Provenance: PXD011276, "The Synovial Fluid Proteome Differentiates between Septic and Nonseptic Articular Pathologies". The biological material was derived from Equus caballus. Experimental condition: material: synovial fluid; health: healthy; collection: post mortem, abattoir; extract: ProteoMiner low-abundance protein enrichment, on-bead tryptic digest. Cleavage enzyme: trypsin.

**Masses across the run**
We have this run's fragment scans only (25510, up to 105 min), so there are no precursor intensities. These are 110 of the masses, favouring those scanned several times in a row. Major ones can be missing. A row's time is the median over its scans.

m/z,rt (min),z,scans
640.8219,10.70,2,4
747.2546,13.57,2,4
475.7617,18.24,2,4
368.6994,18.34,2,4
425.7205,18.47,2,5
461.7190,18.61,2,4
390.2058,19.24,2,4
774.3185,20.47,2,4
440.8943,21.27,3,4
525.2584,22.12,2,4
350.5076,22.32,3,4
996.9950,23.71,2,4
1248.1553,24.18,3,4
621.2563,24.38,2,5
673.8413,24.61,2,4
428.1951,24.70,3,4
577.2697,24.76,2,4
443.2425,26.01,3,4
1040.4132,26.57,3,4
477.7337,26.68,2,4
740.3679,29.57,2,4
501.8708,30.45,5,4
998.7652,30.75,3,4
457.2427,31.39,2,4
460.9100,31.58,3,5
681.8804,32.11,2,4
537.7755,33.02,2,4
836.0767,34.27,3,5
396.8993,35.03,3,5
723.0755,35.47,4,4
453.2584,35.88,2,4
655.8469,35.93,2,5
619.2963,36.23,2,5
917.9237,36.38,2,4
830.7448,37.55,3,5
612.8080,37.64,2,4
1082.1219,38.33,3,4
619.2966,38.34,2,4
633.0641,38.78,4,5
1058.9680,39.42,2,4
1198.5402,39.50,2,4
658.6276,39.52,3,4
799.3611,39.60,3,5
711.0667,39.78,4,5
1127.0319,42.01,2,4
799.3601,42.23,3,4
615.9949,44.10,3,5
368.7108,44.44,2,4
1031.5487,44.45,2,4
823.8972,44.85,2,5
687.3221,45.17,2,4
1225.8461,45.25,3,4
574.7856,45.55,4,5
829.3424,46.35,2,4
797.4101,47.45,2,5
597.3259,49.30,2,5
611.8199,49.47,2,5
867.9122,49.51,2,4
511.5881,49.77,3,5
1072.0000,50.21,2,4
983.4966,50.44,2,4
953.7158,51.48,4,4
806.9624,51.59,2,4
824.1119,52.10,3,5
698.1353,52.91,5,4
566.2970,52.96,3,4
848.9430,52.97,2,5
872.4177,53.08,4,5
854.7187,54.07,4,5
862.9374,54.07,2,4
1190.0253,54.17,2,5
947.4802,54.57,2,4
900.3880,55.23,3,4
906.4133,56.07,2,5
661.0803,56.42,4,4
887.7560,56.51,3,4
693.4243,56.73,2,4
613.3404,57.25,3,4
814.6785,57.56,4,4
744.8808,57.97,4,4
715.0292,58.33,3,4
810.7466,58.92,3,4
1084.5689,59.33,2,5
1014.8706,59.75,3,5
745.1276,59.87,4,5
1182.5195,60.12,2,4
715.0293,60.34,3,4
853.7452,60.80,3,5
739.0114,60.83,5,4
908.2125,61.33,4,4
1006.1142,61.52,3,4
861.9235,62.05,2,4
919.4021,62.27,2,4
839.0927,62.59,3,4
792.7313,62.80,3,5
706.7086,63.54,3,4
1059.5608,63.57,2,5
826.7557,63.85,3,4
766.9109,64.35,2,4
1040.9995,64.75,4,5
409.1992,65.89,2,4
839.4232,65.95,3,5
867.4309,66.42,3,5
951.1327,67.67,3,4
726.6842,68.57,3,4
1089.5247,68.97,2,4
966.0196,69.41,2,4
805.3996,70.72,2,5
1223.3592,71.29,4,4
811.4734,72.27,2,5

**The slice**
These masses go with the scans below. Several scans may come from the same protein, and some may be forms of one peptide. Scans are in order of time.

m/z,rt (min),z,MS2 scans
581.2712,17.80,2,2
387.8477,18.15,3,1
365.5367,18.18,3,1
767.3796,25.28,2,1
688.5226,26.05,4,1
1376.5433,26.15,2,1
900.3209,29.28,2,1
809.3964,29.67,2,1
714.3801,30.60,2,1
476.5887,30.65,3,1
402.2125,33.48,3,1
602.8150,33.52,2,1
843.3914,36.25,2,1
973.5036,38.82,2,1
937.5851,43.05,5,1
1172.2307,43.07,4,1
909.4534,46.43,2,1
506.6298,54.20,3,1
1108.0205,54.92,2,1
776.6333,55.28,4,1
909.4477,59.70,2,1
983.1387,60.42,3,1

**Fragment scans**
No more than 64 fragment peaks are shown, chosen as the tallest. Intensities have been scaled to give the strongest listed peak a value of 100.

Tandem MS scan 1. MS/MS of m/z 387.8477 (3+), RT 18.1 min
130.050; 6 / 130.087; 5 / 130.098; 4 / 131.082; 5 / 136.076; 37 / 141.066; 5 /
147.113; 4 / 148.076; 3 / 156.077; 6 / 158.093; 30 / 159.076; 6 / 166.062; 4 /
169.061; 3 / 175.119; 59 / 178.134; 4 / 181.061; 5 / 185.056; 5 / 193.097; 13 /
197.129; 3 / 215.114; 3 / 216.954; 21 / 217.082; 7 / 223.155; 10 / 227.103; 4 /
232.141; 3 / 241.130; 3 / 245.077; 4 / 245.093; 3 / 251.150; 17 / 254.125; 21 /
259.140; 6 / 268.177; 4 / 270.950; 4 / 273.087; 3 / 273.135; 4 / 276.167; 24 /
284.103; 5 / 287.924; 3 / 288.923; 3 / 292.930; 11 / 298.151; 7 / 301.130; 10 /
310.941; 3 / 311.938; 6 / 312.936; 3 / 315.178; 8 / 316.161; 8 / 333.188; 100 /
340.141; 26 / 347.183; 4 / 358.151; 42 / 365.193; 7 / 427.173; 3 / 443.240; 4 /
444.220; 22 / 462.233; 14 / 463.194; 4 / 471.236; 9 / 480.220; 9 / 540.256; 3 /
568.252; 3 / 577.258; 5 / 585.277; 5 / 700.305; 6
Peaks accounted for: 175.119 -> y1; 276.167 -> y2; 333.188 -> y3; 462.233 -> y4; 577.258 -> y5; 358.151 -> b3; 471.236 -> b4; 585.277 -> b5; 700.305 -> b6; 158.093 -> y1-NH3; 259.140 -> y2-NH3; 315.178 -> y3-H2O; 316.161 -> y3-NH3; 444.220 -> y4-H2O; 340.141 -> b3-H2O; 568.252 -> b5-NH3; 193.097 -> a2; 443.240 -> a4; 131.082 -> internal-GT-CO; 141.066 -> internal-GT-H2O; 159.076 -> internal-GT; 217.082 -> internal-DE-CO; 223.155 -> internal-HL-CO; 245.077 -> internal-DE; 251.150 -> internal-HL; 273.135 -> internal-YH-CO; 301.130 -> internal-YH; 365.193 -> internal-HLN; 480.220 -> internal-HLND; 136.076 -> immonium Y
Candidate: GYHLNDEGTR
Probability: 0.99

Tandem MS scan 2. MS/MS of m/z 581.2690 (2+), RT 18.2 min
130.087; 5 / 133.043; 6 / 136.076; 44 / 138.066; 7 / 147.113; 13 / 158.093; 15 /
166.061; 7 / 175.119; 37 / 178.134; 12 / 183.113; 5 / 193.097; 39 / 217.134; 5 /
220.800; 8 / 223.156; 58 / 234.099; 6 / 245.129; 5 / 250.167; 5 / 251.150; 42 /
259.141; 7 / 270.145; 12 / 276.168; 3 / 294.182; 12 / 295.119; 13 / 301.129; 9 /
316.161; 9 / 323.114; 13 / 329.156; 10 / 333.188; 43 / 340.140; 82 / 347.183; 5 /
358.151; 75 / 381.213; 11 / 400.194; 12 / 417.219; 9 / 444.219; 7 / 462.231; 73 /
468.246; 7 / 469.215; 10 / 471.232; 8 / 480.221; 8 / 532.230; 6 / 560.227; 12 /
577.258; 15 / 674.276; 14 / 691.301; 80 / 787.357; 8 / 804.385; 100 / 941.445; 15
Same neutral mass as scan 1, at another charge and at about the same time. Shared peaks include scan 1's b3, b4, y1, y2, y3, y4 and y5.
Peaks accounted for: 175.119 -> y1; 276.168 -> y2; 333.188 -> y3; 462.231 -> y4; 577.258 -> y5; 691.301 -> y6; 804.385 -> y7; 941.445 -> y8; 358.151 -> b3; 471.232 -> b4; 158.093 -> y1-NH3; 259.141 -> y2-NH3; 316.161 -> y3-NH3; 444.219 -> y4-H2O; 560.227 -> y5-NH3; 674.276 -> y6-NH3; 787.357 -> y7-NH3; 340.140 -> b3-H2O; 193.097 -> a2; 223.156 -> internal-HL-CO; 251.150 -> internal-HL; 301.129 -> internal-YH; 480.221 -> internal-HLND; 136.076 -> immonium Y
Candidate: GYHLNDEGTR
Probability: 0.99

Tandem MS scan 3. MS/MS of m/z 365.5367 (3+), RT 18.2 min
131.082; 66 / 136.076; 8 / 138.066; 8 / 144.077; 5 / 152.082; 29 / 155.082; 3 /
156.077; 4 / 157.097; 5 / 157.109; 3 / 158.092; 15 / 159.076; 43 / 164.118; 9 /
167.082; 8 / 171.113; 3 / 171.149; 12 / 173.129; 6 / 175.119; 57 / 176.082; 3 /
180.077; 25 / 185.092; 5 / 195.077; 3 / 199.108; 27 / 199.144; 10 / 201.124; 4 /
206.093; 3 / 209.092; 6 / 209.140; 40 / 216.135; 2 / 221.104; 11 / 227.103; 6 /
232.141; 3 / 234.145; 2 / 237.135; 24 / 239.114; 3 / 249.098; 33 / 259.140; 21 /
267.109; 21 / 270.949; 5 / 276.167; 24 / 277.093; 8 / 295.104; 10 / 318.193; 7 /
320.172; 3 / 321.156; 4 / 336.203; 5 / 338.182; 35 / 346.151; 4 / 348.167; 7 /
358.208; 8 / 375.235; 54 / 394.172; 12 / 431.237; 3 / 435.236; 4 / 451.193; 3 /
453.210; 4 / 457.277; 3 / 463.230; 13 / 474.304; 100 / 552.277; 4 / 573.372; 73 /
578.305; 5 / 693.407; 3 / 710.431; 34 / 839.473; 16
Peaks accounted for: 175.119 -> y1; 276.167 -> y2; 375.235 -> y3; 474.304 -> y4; 573.372 -> y5; 710.431 -> y6; 839.473 -> y7; 159.076 -> b2; 157.109 -> y1-H2O; 158.092 -> y1-NH3; 259.140 -> y2-NH3; 358.208 -> y3-NH3; 457.277 -> y4-NH3; 693.407 -> y6-NH3; 131.082 -> a2; 157.097 -> internal-SP-CO; 167.082 -> internal-SP-H2O; 171.149 -> internal-VV-CO; 173.129 -> internal-VT-CO; 185.092 -> internal-SP; 199.108 -> internal-PE-CO; 199.144 -> internal-VV; 201.124 -> internal-VT; 209.092 -> internal-PE-H2O; 209.140 -> internal-HV-CO; 227.103 -> internal-PE; 237.135 -> internal-HV; 239.114 -> internal-EH-CO; 249.098 -> internal-EH-H2O; 267.109 -> internal-EH; 336.203 -> internal-HVV; 451.193 -> internal-SPEH; 463.230 -> internal-PEHV
Candidate: ASPEHVVVTR
Probability: 0.99

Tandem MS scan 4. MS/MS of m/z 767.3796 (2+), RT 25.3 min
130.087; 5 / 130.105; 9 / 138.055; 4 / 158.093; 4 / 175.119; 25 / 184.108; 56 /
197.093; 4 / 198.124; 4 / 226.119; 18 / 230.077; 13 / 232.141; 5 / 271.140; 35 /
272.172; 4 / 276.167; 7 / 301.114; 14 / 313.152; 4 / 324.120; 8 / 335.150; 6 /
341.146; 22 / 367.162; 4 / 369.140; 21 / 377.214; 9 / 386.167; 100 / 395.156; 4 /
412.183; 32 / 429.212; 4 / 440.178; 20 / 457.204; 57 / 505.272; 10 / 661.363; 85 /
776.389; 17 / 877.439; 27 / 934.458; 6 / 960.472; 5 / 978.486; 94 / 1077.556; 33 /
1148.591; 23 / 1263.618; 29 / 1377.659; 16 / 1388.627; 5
Peaks accounted for: 175.119 -> y1; 276.167 -> y2; 377.214 -> y3; 505.272 -> y4; 661.363 -> y6; 776.389 -> y7; 877.439 -> y8; 978.486 -> y9; 1077.556 -> y10; 1148.591 -> y11; 1263.618 -> y12; 1377.659 -> y13; 271.140 -> b2; 386.167 -> b3; 457.204 -> b4; 158.093 -> y1-NH3; 960.472 -> y9-H2O; 369.140 -> b3-NH3; 440.178 -> b4-NH3; 429.212 -> a4; 230.077 -> internal-ND; 301.114 -> internal-NDA
Candidate: [+57.0215]-VNDAVTTDGVQTTR
Probability: 0.85

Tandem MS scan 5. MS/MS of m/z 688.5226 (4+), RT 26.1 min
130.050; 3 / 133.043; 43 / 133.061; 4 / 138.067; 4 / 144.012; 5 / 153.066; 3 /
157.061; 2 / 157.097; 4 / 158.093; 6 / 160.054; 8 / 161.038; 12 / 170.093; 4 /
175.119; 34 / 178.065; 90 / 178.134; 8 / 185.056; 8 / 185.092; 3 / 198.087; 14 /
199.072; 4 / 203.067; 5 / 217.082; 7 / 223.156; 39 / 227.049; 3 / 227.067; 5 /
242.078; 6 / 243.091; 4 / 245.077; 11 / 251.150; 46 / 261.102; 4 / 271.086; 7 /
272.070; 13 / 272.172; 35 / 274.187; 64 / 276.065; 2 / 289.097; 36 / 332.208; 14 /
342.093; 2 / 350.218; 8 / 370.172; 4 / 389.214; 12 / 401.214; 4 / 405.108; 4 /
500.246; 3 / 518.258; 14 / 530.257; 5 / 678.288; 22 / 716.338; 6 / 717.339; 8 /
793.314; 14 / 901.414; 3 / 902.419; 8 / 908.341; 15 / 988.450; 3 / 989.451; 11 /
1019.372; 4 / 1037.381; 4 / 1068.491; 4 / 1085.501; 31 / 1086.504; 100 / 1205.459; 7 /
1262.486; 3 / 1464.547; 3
Peaks accounted for: 175.119 -> y1; 274.187 -> y2; 389.214 -> y3; 518.258 -> y4; 678.288 -> y5; 793.314 -> y6; 908.341 -> y7; 1037.381 -> y8; 251.150 -> b2; 350.218 -> b3; 158.093 -> y1-NH3; 500.246 -> y4-H2O; 1019.372 -> y8-H2O; 332.208 -> b3-H2O; 223.156 -> a2; 405.108 -> internal-DC[+57.0215]E; 133.043 -> immonium C(cam)
Candidate: HLVC[+57.0215]NGDRDC[+57.0215]LDGSDEDDC[+57.0215]EDVR
Probability: 0.90
Probably mixed in: C[+57.0215]QPSGQWEEPR, 2+, precursor 687.30. Ions: 272.172 -> y2; 289.097 -> b2; 401.214 -> y3; 530.257 -> y4; 716.338 -> y5; 901.414 -> y7; 988.450 -> y8; 1085.501 -> y9

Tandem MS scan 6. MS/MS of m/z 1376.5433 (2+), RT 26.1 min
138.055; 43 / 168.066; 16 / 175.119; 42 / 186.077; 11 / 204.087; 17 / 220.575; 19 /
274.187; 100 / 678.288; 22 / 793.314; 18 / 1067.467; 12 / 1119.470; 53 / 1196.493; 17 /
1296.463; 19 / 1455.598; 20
Peaks accounted for: 175.119 -> y1; 274.187 -> y2; 678.288 -> y5; 793.314 -> y6; 1296.463 -> y11; 1067.467 -> b9; 1455.598 -> b12
Candidate: HLVC[+57.0215]NGDRDC[+57.0215]LDGSDEDDC[+57.0215]EDVR via the M+1 peak
Probability: 0.90

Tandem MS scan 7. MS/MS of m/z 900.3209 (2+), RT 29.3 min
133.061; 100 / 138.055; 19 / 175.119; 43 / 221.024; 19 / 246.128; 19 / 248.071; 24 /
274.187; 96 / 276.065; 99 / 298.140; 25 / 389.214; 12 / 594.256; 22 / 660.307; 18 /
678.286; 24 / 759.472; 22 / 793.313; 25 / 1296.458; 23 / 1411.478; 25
Compared with scan 5, the neutral mass is about 951.43 Da lighter. Shared peaks include that scan's y1, y2, y3, y5 and y6.
Peaks accounted for: 175.119 -> y1; 274.187 -> y2; 389.214 -> y3; 678.286 -> y5; 793.313 -> y6; 1296.458 -> y11; 1411.478 -> y12; 276.065 -> b2; 248.071 -> a2
Candidate: DC[+57.0215]LDGSDEDDC[+57.0215]EDVR
Probability: 0.99

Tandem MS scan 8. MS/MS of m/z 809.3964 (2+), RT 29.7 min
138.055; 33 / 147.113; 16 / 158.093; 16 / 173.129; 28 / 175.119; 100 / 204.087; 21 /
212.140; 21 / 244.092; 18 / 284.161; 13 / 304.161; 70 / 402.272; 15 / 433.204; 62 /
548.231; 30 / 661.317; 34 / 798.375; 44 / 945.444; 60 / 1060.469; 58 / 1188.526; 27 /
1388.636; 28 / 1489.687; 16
Peaks accounted for: 175.119 -> y1; 304.161 -> y2; 433.204 -> y3; 548.231 -> y4; 661.317 -> y5; 798.375 -> y6; 945.444 -> y7; 1060.469 -> y8; 1188.526 -> y9; 1388.636 -> y11; 1489.687 -> y12; 158.093 -> y1-NH3; 212.140 -> b2-H2O; 244.092 -> internal-QD
Candidate: KTSLQDFHLDEER
Probability: 0.99

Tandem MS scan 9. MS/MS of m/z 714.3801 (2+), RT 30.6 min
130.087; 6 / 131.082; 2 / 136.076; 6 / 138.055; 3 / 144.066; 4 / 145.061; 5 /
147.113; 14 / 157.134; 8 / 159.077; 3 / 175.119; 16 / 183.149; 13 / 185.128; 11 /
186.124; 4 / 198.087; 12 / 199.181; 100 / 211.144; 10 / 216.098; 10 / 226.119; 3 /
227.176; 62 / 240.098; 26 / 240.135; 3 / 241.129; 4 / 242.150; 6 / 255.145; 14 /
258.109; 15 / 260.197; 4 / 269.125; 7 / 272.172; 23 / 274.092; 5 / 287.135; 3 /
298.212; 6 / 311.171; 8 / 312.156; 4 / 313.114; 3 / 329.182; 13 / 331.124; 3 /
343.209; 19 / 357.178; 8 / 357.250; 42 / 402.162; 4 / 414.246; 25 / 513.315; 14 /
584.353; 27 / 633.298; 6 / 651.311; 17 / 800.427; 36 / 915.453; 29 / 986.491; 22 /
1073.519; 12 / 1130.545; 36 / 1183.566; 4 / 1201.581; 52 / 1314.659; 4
Peaks accounted for: 175.119 -> y1; 272.172 -> y2; 343.209 -> y3; 414.246 -> y4; 513.315 -> y5; 584.353 -> y6; 800.427 -> y8; 986.491 -> y10; 1073.519 -> y11; 1130.545 -> y12; 1201.581 -> y13; 1314.659 -> y14; 227.176 -> b2; 298.212 -> b3; 255.145 -> y2-NH3; 1183.566 -> y13-H2O; 199.181 -> a2; 131.082 -> internal-SA-CO; 145.061 -> internal-GS; 157.134 -> internal-LA-CO; 159.077 -> internal-SA; 185.128 -> internal-LA; 198.087 -> internal-AGS-H2O; 216.098 -> internal-AGS; 240.135 -> internal-AAP; 242.150 -> internal-LAG; 287.135 -> internal-AGSA; 329.182 -> internal-LAGS; 331.124 -> internal-GSAD
Candidate: ILAGSADSEAVAAPR
Probability: 0.99

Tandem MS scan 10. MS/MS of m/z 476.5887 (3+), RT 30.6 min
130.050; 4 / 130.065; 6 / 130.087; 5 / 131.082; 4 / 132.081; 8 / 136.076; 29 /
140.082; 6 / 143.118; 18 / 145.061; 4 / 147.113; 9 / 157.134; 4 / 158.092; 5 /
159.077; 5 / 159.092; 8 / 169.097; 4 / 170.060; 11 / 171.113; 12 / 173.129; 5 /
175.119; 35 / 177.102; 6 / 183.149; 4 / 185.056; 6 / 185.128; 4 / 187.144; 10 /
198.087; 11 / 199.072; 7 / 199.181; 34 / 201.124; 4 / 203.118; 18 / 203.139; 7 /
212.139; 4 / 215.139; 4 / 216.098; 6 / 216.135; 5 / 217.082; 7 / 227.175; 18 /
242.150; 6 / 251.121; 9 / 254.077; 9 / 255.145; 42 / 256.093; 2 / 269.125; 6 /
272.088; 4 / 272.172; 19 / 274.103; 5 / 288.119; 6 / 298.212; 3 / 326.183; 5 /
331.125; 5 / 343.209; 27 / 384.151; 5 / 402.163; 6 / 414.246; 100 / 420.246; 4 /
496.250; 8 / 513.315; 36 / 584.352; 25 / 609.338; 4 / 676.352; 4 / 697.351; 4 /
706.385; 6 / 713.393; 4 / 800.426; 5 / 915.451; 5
Same neutral mass as scan 9, in a different charge state and at about the same time. Shared peaks include scan 9's b3, y1, y2, y3, y4, y5, y6 and y8.
Peaks accounted for: 175.119 -> y1; 272.172 -> y2; 343.209 -> y3; 414.246 -> y4; 513.315 -> y5; 584.352 -> y6; 713.393 -> y7; 800.426 -> y8; 227.175 -> b2; 298.212 -> b3; 915.451 -> b10; 158.092 -> y1-NH3; 255.145 -> y2-NH3; 326.183 -> y3-NH3; 697.351 -> b8-H2O; 199.181 -> a2; 131.082 -> internal-SA-CO; 143.118 -> internal-AV-CO; 145.061 -> internal-GS; 157.134 -> internal-LA-CO; 159.077 -> internal-SA; 169.097 -> internal-AP; 171.113 -> internal-AV; 185.128 -> internal-LA; 198.087 -> internal-AGS-H2O; 199.072 -> internal-SE-H2O; 216.098 -> internal-AGS; 217.082 -> internal-SE; 242.150 -> internal-LAG; 256.093 -> internal-SAD-H2O; 274.103 -> internal-SAD; 288.119 -> internal-SEA; 331.125 -> internal-GSAD
Candidate: ILAGSADSEAVAAPR
Probability: 0.99

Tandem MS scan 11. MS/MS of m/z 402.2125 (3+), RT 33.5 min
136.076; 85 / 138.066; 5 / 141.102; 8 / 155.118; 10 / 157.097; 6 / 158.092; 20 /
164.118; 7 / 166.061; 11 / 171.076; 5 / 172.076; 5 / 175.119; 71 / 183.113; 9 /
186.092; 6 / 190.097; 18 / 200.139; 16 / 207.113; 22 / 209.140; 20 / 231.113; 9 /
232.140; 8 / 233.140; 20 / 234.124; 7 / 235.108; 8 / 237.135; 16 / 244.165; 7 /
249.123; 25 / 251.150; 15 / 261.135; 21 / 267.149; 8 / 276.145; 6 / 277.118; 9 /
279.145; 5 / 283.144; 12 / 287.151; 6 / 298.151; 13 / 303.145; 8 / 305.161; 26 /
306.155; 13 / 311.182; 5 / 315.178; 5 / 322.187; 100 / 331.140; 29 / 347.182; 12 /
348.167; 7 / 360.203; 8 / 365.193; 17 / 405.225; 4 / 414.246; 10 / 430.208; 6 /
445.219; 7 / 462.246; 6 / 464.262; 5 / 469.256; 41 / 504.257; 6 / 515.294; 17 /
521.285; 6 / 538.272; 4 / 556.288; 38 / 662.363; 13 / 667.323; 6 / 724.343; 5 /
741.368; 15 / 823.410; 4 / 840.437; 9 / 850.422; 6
Peaks accounted for: 175.119 -> y1; 322.187 -> y2; 469.256 -> y3; 556.288 -> y4; 741.368 -> y6; 840.437 -> y7; 365.193 -> b3; 464.262 -> b4; 521.285 -> b5; 158.092 -> y1-NH3; 305.161 -> y2-NH3; 538.272 -> y4-H2O; 667.323 -> y5-NH3; 724.343 -> y6-NH3; 823.410 -> y7-NH3; 347.182 -> b3-H2O; 348.167 -> b3-NH3; 504.257 -> b5-NH3; 200.139 -> a2; 157.097 -> internal-VG; 207.113 -> internal-SF-CO; 209.140 -> internal-HV-CO; 235.108 -> internal-SF; 237.135 -> internal-HV; 251.150 -> internal-IH
Candidate: NIHVGQSFFR
Probability: 0.99

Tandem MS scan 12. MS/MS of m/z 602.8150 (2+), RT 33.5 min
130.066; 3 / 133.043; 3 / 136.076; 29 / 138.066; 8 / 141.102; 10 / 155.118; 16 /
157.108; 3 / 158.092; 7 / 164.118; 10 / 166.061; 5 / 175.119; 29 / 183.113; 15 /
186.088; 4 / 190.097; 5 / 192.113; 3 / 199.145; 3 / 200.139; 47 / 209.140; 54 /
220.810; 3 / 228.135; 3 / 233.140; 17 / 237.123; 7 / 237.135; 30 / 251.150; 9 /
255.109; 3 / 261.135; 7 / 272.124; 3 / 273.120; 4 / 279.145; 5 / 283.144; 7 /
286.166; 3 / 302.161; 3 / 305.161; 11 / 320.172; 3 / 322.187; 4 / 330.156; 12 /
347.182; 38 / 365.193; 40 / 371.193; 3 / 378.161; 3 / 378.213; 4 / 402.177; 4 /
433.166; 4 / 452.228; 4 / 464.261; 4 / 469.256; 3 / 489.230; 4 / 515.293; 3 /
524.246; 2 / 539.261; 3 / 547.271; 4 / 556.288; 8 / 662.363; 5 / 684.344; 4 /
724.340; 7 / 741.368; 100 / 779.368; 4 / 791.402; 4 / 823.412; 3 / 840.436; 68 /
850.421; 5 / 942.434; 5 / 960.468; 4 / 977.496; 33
Same neutral mass as scan 11, in a different charge state and at about the same time. Recurring here: scan 11's b3, b4, y1, y2, y3, y4, y6 and y7.
Peaks accounted for: 175.119 -> y1; 322.187 -> y2; 469.256 -> y3; 556.288 -> y4; 684.344 -> y5; 741.368 -> y6; 840.436 -> y7; 977.496 -> y8; 228.135 -> b2; 365.193 -> b3; 464.261 -> b4; 157.108 -> y1-H2O; 158.092 -> y1-NH3; 305.161 -> y2-NH3; 452.228 -> y3-NH3; 539.261 -> y4-NH3; 724.340 -> y6-NH3; 823.412 -> y7-NH3; 960.468 -> y8-NH3; 347.182 -> b3-H2O; 200.139 -> a2; 186.088 -> internal-GQ; 209.140 -> internal-HV-CO; 237.135 -> internal-HV; 251.150 -> internal-IH; 255.109 -> internal-GQS-H2O; 273.120 -> internal-GQS
Candidate: NIHVGQSFFR
Probability: 0.99

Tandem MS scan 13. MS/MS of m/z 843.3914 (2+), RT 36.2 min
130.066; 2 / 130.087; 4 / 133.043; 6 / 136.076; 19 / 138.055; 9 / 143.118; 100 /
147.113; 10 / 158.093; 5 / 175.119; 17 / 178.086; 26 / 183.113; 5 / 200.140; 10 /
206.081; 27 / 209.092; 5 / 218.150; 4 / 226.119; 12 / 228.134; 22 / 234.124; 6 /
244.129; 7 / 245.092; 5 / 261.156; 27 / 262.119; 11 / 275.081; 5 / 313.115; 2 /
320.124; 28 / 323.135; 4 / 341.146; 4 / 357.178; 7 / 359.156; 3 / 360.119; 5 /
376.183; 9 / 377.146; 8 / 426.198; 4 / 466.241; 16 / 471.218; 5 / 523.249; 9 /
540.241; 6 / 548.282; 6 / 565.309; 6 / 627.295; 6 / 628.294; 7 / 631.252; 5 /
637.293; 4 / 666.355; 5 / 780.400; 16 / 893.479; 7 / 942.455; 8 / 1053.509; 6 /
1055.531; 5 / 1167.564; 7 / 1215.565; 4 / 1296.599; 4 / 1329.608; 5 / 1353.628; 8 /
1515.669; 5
Peaks accounted for: -
Candidate: unidentified

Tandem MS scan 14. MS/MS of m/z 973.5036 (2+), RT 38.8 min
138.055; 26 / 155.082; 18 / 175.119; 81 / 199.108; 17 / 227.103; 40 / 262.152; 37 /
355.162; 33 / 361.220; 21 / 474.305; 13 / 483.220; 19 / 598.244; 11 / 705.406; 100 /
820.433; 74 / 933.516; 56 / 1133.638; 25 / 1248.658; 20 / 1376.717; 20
Peaks accounted for: 175.119 -> y1; 705.406 -> y6; 820.433 -> y7; 933.516 -> y8; 1133.638 -> y10; 1248.658 -> y11; 1376.717 -> y12; 199.108 -> b2-NH3; 227.103 -> internal-PE; 355.162 -> internal-PEQ; 483.220 -> internal-PEQQ; 598.244 -> internal-PEQQD
Candidate: KSPEQQDTVLN[+0.9840]GNFIVR
Probability: 0.90

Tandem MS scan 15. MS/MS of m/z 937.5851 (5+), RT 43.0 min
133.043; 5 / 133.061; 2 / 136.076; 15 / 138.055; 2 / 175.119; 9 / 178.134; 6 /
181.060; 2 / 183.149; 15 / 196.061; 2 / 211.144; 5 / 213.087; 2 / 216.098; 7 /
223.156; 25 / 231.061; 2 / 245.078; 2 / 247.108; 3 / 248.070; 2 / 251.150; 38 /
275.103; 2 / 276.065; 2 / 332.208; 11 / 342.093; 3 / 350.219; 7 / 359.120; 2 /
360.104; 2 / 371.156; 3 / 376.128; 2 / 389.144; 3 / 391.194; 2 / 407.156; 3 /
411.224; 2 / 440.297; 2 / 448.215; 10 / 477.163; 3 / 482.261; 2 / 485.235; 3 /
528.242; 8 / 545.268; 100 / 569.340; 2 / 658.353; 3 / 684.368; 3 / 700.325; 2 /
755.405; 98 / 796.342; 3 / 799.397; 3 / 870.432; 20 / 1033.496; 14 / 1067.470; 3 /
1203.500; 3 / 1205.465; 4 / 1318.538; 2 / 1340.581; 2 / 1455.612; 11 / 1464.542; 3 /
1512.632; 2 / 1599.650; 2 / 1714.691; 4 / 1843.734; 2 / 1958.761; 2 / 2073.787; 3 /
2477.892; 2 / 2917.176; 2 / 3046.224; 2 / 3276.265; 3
Against scan 5, the neutral mass is about 1932.83 Da heavier. The peaks in common include scan 5's b2, b3 and y1.
Peaks accounted for: 175.119 -> y1; 391.194 -> y3; 448.215 -> y4; 545.268 -> y5; 658.353 -> y6; 755.405 -> y7; 870.432 -> y8; 1033.496 -> y9; 251.150 -> b2; 350.219 -> b3; 796.342 -> b7; 1067.470 -> b9; 1340.581 -> b11; 1455.612 -> b12; 1512.632 -> b13; 1714.691 -> b15; 1843.734 -> b16; 1958.761 -> b17; 2073.787 -> b18; 2477.892 -> b21; 2917.176 -> b25; 3046.224 -> b26; 3276.265 -> b28; 216.098 -> y4-NH3^2+; 528.242 -> y5-NH3; 332.208 -> b3-H2O; 223.156 -> a2; 183.149 -> internal-PI-CO; 211.144 -> internal-PI; 213.087 -> internal-DP; 231.061 -> internal-DD; 245.078 -> internal-DE; 248.070 -> internal-C[+57.0215]S; 276.065 -> internal-DC[+57.0215]; 342.093 -> internal-DED-H2O; 360.104 -> internal-DED; 371.156 -> internal-PGSE; 376.128 -> internal-C[+57.0215]SQ; 407.156 -> internal-QYD; 440.297 -> internal-VRAI; 133.043 -> immonium C(cam); 136.076 -> immonium Y
Candidate: HLVC[+57.0215]NGDRDC[+57.0215]LDGSDEDDC[+57.0215]EDVRAIEDDC[+57.0215]SQYDPIPGSER
Probability: 0.99

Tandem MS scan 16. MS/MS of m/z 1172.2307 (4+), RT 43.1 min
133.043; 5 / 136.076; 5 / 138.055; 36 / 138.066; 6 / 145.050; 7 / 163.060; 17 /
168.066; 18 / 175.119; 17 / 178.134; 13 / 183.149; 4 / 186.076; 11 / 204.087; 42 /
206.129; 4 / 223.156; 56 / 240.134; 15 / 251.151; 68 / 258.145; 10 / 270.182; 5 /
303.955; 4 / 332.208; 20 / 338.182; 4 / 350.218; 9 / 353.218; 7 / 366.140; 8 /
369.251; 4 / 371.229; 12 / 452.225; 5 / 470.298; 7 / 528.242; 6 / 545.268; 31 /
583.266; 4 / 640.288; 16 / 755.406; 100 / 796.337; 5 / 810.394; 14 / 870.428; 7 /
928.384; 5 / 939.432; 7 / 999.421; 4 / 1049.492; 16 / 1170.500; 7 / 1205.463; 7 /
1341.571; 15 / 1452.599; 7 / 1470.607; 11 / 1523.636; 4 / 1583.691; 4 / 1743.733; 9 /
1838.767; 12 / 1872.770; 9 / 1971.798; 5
Peaks accounted for: 175.119 -> y1; 545.268 -> y5; 755.406 -> y7; 870.428 -> y8; 1523.636 -> y13; 251.151 -> b2; 350.218 -> b3; 796.337 -> b7; 528.242 -> y5-NH3; 332.208 -> b3-H2O; 223.156 -> a2; 133.043 -> immonium C(cam); 136.076 -> immonium Y
Candidate: HLVC[+57.0215]NGDRDC[+57.0215]LDGSDEDDC[+57.0215]EDVRAIEDDC[+57.0215]SQYDPIPGSER via the M+2 peak
Probability: 0.55

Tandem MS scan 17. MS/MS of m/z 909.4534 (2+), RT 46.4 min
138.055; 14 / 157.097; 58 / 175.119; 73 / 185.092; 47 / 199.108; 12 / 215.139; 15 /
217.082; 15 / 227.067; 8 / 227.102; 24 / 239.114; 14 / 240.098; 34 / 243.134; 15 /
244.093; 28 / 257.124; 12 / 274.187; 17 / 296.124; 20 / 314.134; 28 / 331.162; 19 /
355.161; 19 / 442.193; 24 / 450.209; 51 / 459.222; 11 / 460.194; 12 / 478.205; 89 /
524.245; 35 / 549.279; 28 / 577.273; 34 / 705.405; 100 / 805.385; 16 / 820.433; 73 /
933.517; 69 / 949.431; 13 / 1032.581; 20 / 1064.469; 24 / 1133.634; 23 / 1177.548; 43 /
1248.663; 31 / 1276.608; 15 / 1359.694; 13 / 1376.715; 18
Compared with scan 14, this peptide measures about 128.10 Da lighter. The peaks in common include scan 14's y1, y6, y7, y8, y10, y11 and y12.
Peaks accounted for: 175.119 -> y1; 274.187 -> y2; 705.405 -> y6; 820.433 -> y7; 933.517 -> y8; 1032.581 -> y9; 1133.634 -> y10; 1248.663 -> y11; 1376.715 -> y12; 185.092 -> b2; 314.134 -> b3; 442.193 -> b4; 1359.694 -> y12-NH3; 296.124 -> b3-H2O; 157.097 -> a2; 199.108 -> internal-PE-CO; 217.082 -> internal-DT; 227.102 -> internal-PE; 244.093 -> internal-QD; 257.124 -> internal-QQ; 355.161 -> internal-PEQ
Candidate: SPEQQDTVLN[+0.9840]GNFIVR
Probability: 0.99

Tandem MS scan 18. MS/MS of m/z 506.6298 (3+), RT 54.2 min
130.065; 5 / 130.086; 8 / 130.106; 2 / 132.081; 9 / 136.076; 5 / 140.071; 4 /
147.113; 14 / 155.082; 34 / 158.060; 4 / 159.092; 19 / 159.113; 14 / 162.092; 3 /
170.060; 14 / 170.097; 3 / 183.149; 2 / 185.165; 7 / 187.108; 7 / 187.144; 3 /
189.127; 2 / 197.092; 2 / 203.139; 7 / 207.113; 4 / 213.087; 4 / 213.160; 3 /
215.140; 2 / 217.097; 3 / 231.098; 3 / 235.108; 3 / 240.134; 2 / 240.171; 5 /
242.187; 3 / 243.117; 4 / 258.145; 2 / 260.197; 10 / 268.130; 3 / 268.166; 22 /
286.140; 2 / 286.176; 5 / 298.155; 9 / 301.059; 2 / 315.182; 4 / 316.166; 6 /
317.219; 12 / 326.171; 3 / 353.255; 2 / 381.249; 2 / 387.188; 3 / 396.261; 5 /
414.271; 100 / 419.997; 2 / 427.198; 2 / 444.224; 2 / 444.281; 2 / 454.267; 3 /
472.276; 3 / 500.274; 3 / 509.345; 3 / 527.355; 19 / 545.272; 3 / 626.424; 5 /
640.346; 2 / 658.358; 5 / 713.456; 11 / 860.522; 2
Peaks accounted for: 147.113 -> y1; 260.197 -> y2; 317.219 -> y3; 159.113 -> y3^2+; 414.271 -> y4; 527.355 -> y5; 626.424 -> y6; 713.456 -> y7; 860.522 -> y8; 315.182 -> b2; 444.224 -> b3; 545.272 -> b4; 658.358 -> b5; 130.086 -> y1-NH3; 242.187 -> y2-H2O; 396.261 -> y4-H2O; 298.155 -> b2-NH3; 427.198 -> b3-NH3; 640.346 -> b5-H2O; 155.082 -> internal-PG; 185.165 -> internal-VI-CO; 187.108 -> internal-SV; 187.144 -> internal-TL-CO; 207.113 -> internal-FS-CO; 213.087 -> internal-ET-H2O; 213.160 -> internal-VI; 215.140 -> internal-TL; 217.097 -> internal-FS-H2O; 231.098 -> internal-ET; 235.108 -> internal-FS; 240.134 -> internal-KE-H2O; 258.145 -> internal-KE; 268.166 -> internal-IPG; 381.249 -> internal-IPGL; 472.276 -> internal-KETL; 159.092 -> immonium W
Candidate: WKETLFSVIPGLK
Probability: 0.99

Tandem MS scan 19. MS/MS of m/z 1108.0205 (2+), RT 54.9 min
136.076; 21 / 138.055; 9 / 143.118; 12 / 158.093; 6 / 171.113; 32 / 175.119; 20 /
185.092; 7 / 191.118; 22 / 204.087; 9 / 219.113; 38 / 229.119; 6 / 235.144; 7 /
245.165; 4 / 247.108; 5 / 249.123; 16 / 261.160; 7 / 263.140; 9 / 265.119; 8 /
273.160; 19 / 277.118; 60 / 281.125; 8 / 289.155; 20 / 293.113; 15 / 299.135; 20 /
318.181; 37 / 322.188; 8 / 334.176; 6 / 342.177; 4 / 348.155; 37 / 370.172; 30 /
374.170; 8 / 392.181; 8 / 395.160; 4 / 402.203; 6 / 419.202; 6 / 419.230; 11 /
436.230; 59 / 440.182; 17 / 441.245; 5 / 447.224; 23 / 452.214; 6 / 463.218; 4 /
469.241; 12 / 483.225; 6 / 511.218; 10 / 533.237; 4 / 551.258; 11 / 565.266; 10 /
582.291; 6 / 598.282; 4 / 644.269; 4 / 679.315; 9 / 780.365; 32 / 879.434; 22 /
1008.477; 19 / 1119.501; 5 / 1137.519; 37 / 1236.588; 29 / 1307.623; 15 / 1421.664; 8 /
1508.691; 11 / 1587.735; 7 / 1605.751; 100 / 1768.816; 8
Peaks accounted for: 175.119 -> y1; 322.188 -> y2; 436.230 -> y3; 551.258 -> y4; 679.315 -> y5; 780.365 -> y6; 879.434 -> y7; 1008.477 -> y8; 1137.519 -> y9; 1236.588 -> y10; 1307.623 -> y11; 1421.664 -> y12; 1508.691 -> y13; 1605.751 -> y14; 1768.816 -> y15; 171.113 -> b2; 318.181 -> b3; 447.224 -> b4; 158.093 -> y1-NH3; 419.202 -> y3-NH3; 1119.501 -> y9-H2O; 1587.735 -> y14-H2O; 143.118 -> a2; 419.230 -> a4; 185.092 -> internal-PS; 191.118 -> internal-AF-CO; 219.113 -> internal-AF; 229.119 -> internal-VE; 249.123 -> internal-FE-CO; 265.119 -> internal-EY-CO; 277.118 -> internal-FE; 281.125 -> internal-PSN-H2O; 293.113 -> internal-EY; 299.135 -> internal-PSN; 348.155 -> internal-AFE; 370.172 -> internal-PSNA; 440.182 -> internal-FEY; 469.241 -> internal-PSNAV; 511.218 -> internal-AFEY; 598.282 -> internal-PSNAVE; 136.076 -> immonium Y
Candidate: VAFEYPSNAVEEVTQDNFR
Probability: 0.99

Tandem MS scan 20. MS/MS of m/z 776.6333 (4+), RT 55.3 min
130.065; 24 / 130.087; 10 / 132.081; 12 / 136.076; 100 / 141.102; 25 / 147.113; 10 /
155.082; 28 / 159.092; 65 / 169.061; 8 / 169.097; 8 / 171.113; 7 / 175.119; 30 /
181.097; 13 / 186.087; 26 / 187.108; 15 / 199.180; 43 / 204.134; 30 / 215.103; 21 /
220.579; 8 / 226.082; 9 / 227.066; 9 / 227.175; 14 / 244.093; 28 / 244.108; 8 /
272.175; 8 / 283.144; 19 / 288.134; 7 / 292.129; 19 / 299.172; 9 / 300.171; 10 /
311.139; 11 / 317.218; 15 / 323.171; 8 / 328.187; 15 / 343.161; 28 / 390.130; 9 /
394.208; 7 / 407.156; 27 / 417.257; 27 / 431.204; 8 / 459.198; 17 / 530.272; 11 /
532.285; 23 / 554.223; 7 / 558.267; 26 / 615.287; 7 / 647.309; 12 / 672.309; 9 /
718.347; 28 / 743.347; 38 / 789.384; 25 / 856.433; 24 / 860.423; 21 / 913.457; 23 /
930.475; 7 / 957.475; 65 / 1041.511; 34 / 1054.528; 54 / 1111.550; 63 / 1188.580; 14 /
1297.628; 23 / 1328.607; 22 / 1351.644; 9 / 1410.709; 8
Peaks accounted for: 175.119 -> y1; 417.257 -> y3; 532.285 -> y4; 647.309 -> y5; 718.347 -> y6; 789.384 -> y7; 860.423 -> y8; 957.475 -> y9; 1054.528 -> y10; 1111.550 -> y11; 1297.628 -> y12; 1410.709 -> y13; 459.198 -> b4; 558.267 -> b5; 615.287 -> b6; 672.309 -> b7; 743.347 -> b8; 856.433 -> b9; 913.457 -> b10; 1041.511 -> b11; 1188.580 -> b12; 1351.644 -> b13; 431.204 -> a4; 530.272 -> a5; 141.102 -> internal-PA-CO; 155.082 -> internal-GP; 169.097 -> internal-PA; 171.113 -> internal-LG; 186.087 -> internal-GQ; 187.108 -> internal-DV-CO; 215.103 -> internal-DV; 244.093 -> internal-QD; 244.108 -> internal-WG; 272.175 -> internal-LW-CO; 283.144 -> internal-FY-CO; 292.129 -> internal-YQ; 299.172 -> internal-LGQ; 300.171 -> internal-LW; 311.139 -> internal-FY; 323.171 -> internal-GPPA; 328.187 -> internal-DVL; 343.161 -> internal-QDV; 407.156 -> internal-YQD; 554.223 -> internal-FYQD; 136.076 -> immonium Y; 159.092 -> immonium W
Candidate: FSSHVGGALGQFYQDVLWGPPAAADDNKR
Probability: 0.99

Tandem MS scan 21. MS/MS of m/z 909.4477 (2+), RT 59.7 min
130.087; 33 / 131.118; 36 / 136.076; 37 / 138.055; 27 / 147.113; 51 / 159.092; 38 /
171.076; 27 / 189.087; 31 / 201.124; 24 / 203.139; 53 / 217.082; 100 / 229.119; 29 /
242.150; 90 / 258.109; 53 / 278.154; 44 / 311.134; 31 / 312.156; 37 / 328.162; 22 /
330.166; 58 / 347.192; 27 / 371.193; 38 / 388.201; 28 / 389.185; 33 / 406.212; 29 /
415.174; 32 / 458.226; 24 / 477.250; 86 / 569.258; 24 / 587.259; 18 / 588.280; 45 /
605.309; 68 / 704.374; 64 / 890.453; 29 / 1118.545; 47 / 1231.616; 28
Peaks accounted for: 147.113 -> y1; 278.154 -> y2; 406.212 -> y3; 477.250 -> y4; 605.309 -> y5; 704.374 -> y6; 890.453 -> y7; 1118.545 -> y9; 1231.616 -> y10; 217.082 -> b2; 330.166 -> b3; 458.226 -> b4; 130.087 -> y1-NH3; 388.201 -> y3-H2O; 389.185 -> y3-NH3; 588.280 -> y5-NH3; 312.156 -> b3-H2O; 569.258 -> b5-H2O; 189.087 -> a2; 201.124 -> internal-DL-CO; 229.119 -> internal-DL; 242.150 -> internal-LQ; 258.109 -> internal-QE; 328.162 -> internal-QAQ; 371.193 -> internal-LQE; 415.174 -> internal-NNW; 159.092 -> immonium W
Candidate: TDLQEINNWVQAQMK
Probability: 0.99

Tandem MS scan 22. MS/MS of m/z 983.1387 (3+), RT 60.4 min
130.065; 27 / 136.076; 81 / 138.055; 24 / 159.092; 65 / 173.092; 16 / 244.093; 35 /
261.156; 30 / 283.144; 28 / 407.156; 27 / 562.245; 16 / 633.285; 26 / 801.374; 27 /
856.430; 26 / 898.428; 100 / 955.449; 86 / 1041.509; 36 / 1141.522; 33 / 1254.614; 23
Compared with scan 20, this peptide measures about 156.11 Da lighter. The peaks in common include that scan's b9 and b11. Moved by the same mass: scan 20's y6 to 562.245 (y5 here), y7 to 633.285 (y6 here), y9 to 801.374 (y8 here), y10 to 898.428 (y9 here), y11 to 955.449 (y10 here).
Peaks accounted for: 261.156 -> y2; 562.245 -> y5; 633.285 -> y6; 801.374 -> y8; 898.428 -> y9; 955.449 -> y10; 1141.522 -> y11; 1254.614 -> y12; 856.430 -> b9; 1041.509 -> b11; 244.093 -> internal-QD; 407.156 -> internal-YQD; 136.076 -> immonium Y; 159.092 -> immonium W
Candidate: FSSHVGGALGQFYQDVLWGPPAAADDNK
Probability: 0.90

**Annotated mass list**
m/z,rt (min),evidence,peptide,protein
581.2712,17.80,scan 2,GYHLNDEGTR,FBLN1
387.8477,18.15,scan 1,GYHLNDEGTR,FBLN1
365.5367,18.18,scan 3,ASPEHVVVTR,ITIH4
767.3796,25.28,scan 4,[+57.0215]-VNDAVTTDGVQTTR,IGL
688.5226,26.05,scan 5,HLVC[+57.0215]NGDRDC[+57.0215]LDGSDEDDC[+57.0215]EDVR,C8A
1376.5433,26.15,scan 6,HLVC[+57.0215]NGDRDC[+57.0215]LDGSDEDDC[+57.0215]EDVR via the M+1 peak,C8A
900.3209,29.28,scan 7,DC[+57.0215]LDGSDEDDC[+57.0215]EDVR,C8A
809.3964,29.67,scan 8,KTSLQDFHLDEER,SERPINF1
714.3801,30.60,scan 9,ILAGSADSEAVAAPR,PCSK1N
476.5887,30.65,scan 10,ILAGSADSEAVAAPR,PCSK1N
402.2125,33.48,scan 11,NIHVGQSFFR,ITIH4
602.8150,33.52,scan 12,NIHVGQSFFR,ITIH4
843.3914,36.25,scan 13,unknown,-
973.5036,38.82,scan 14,KSPEQQDTVLN[+0.9840]GNFIVR,ITIH4
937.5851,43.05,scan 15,HLVC[+57.0215]NGDRDC[+57.0215]LDGSDEDDC[+57.0215]EDVRAIEDDC[+57.0215]SQYDPIPGSER,C8A
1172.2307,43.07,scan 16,HLVC[+57.0215]NGDRDC[+57.0215]LDGSDEDDC[+57.0215]EDVRAIEDDC[+57.0215]SQYDPIPGSER via the M+2 peak (uncertain),"C8A, if the peptide is right"
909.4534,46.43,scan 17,SPEQQDTVLN[+0.9840]GNFIVR,ITIH4
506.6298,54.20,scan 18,WKETLFSVIPGLK,ITIH4
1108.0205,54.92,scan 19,VAFEYPSNAVEEVTQDNFR,ITIH4
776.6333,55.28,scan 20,FSSHVGGALGQFYQDVLWGPPAAADDNKR,ITIH4
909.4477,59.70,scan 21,TDLQEINNWVQAQMK,SERPINF1
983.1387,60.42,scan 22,FSSHVGGALGQFYQDVLWGPPAAADDNK,ITIH4

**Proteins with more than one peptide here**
- Scans 3, 11, 12, 14, 17, 18, 19, 20 and 22: 8 peptides of Inter-alpha-trypsin inhibitor heavy chain 4 (ITIH4, A0A3Q2H3F6). These scans cover residues 300-316, 541-559, 693-702, 850-859, 868-880 and 921-949 of its 984 residues.
- Scans 5, 6, 7 and 15: 3 peptides of Complement C8 alpha chain (C8A, A0A5F5PQS3). These scans cover residues 115-154 of its 589 residues. Scan 16 may belong here too.
- Scans 8 and 21: 2 peptides of Serpin family F member 1 (SERPINF1, A0A9L0TIY3). These scans cover residues 184-198 and 234-246 of its 426 residues.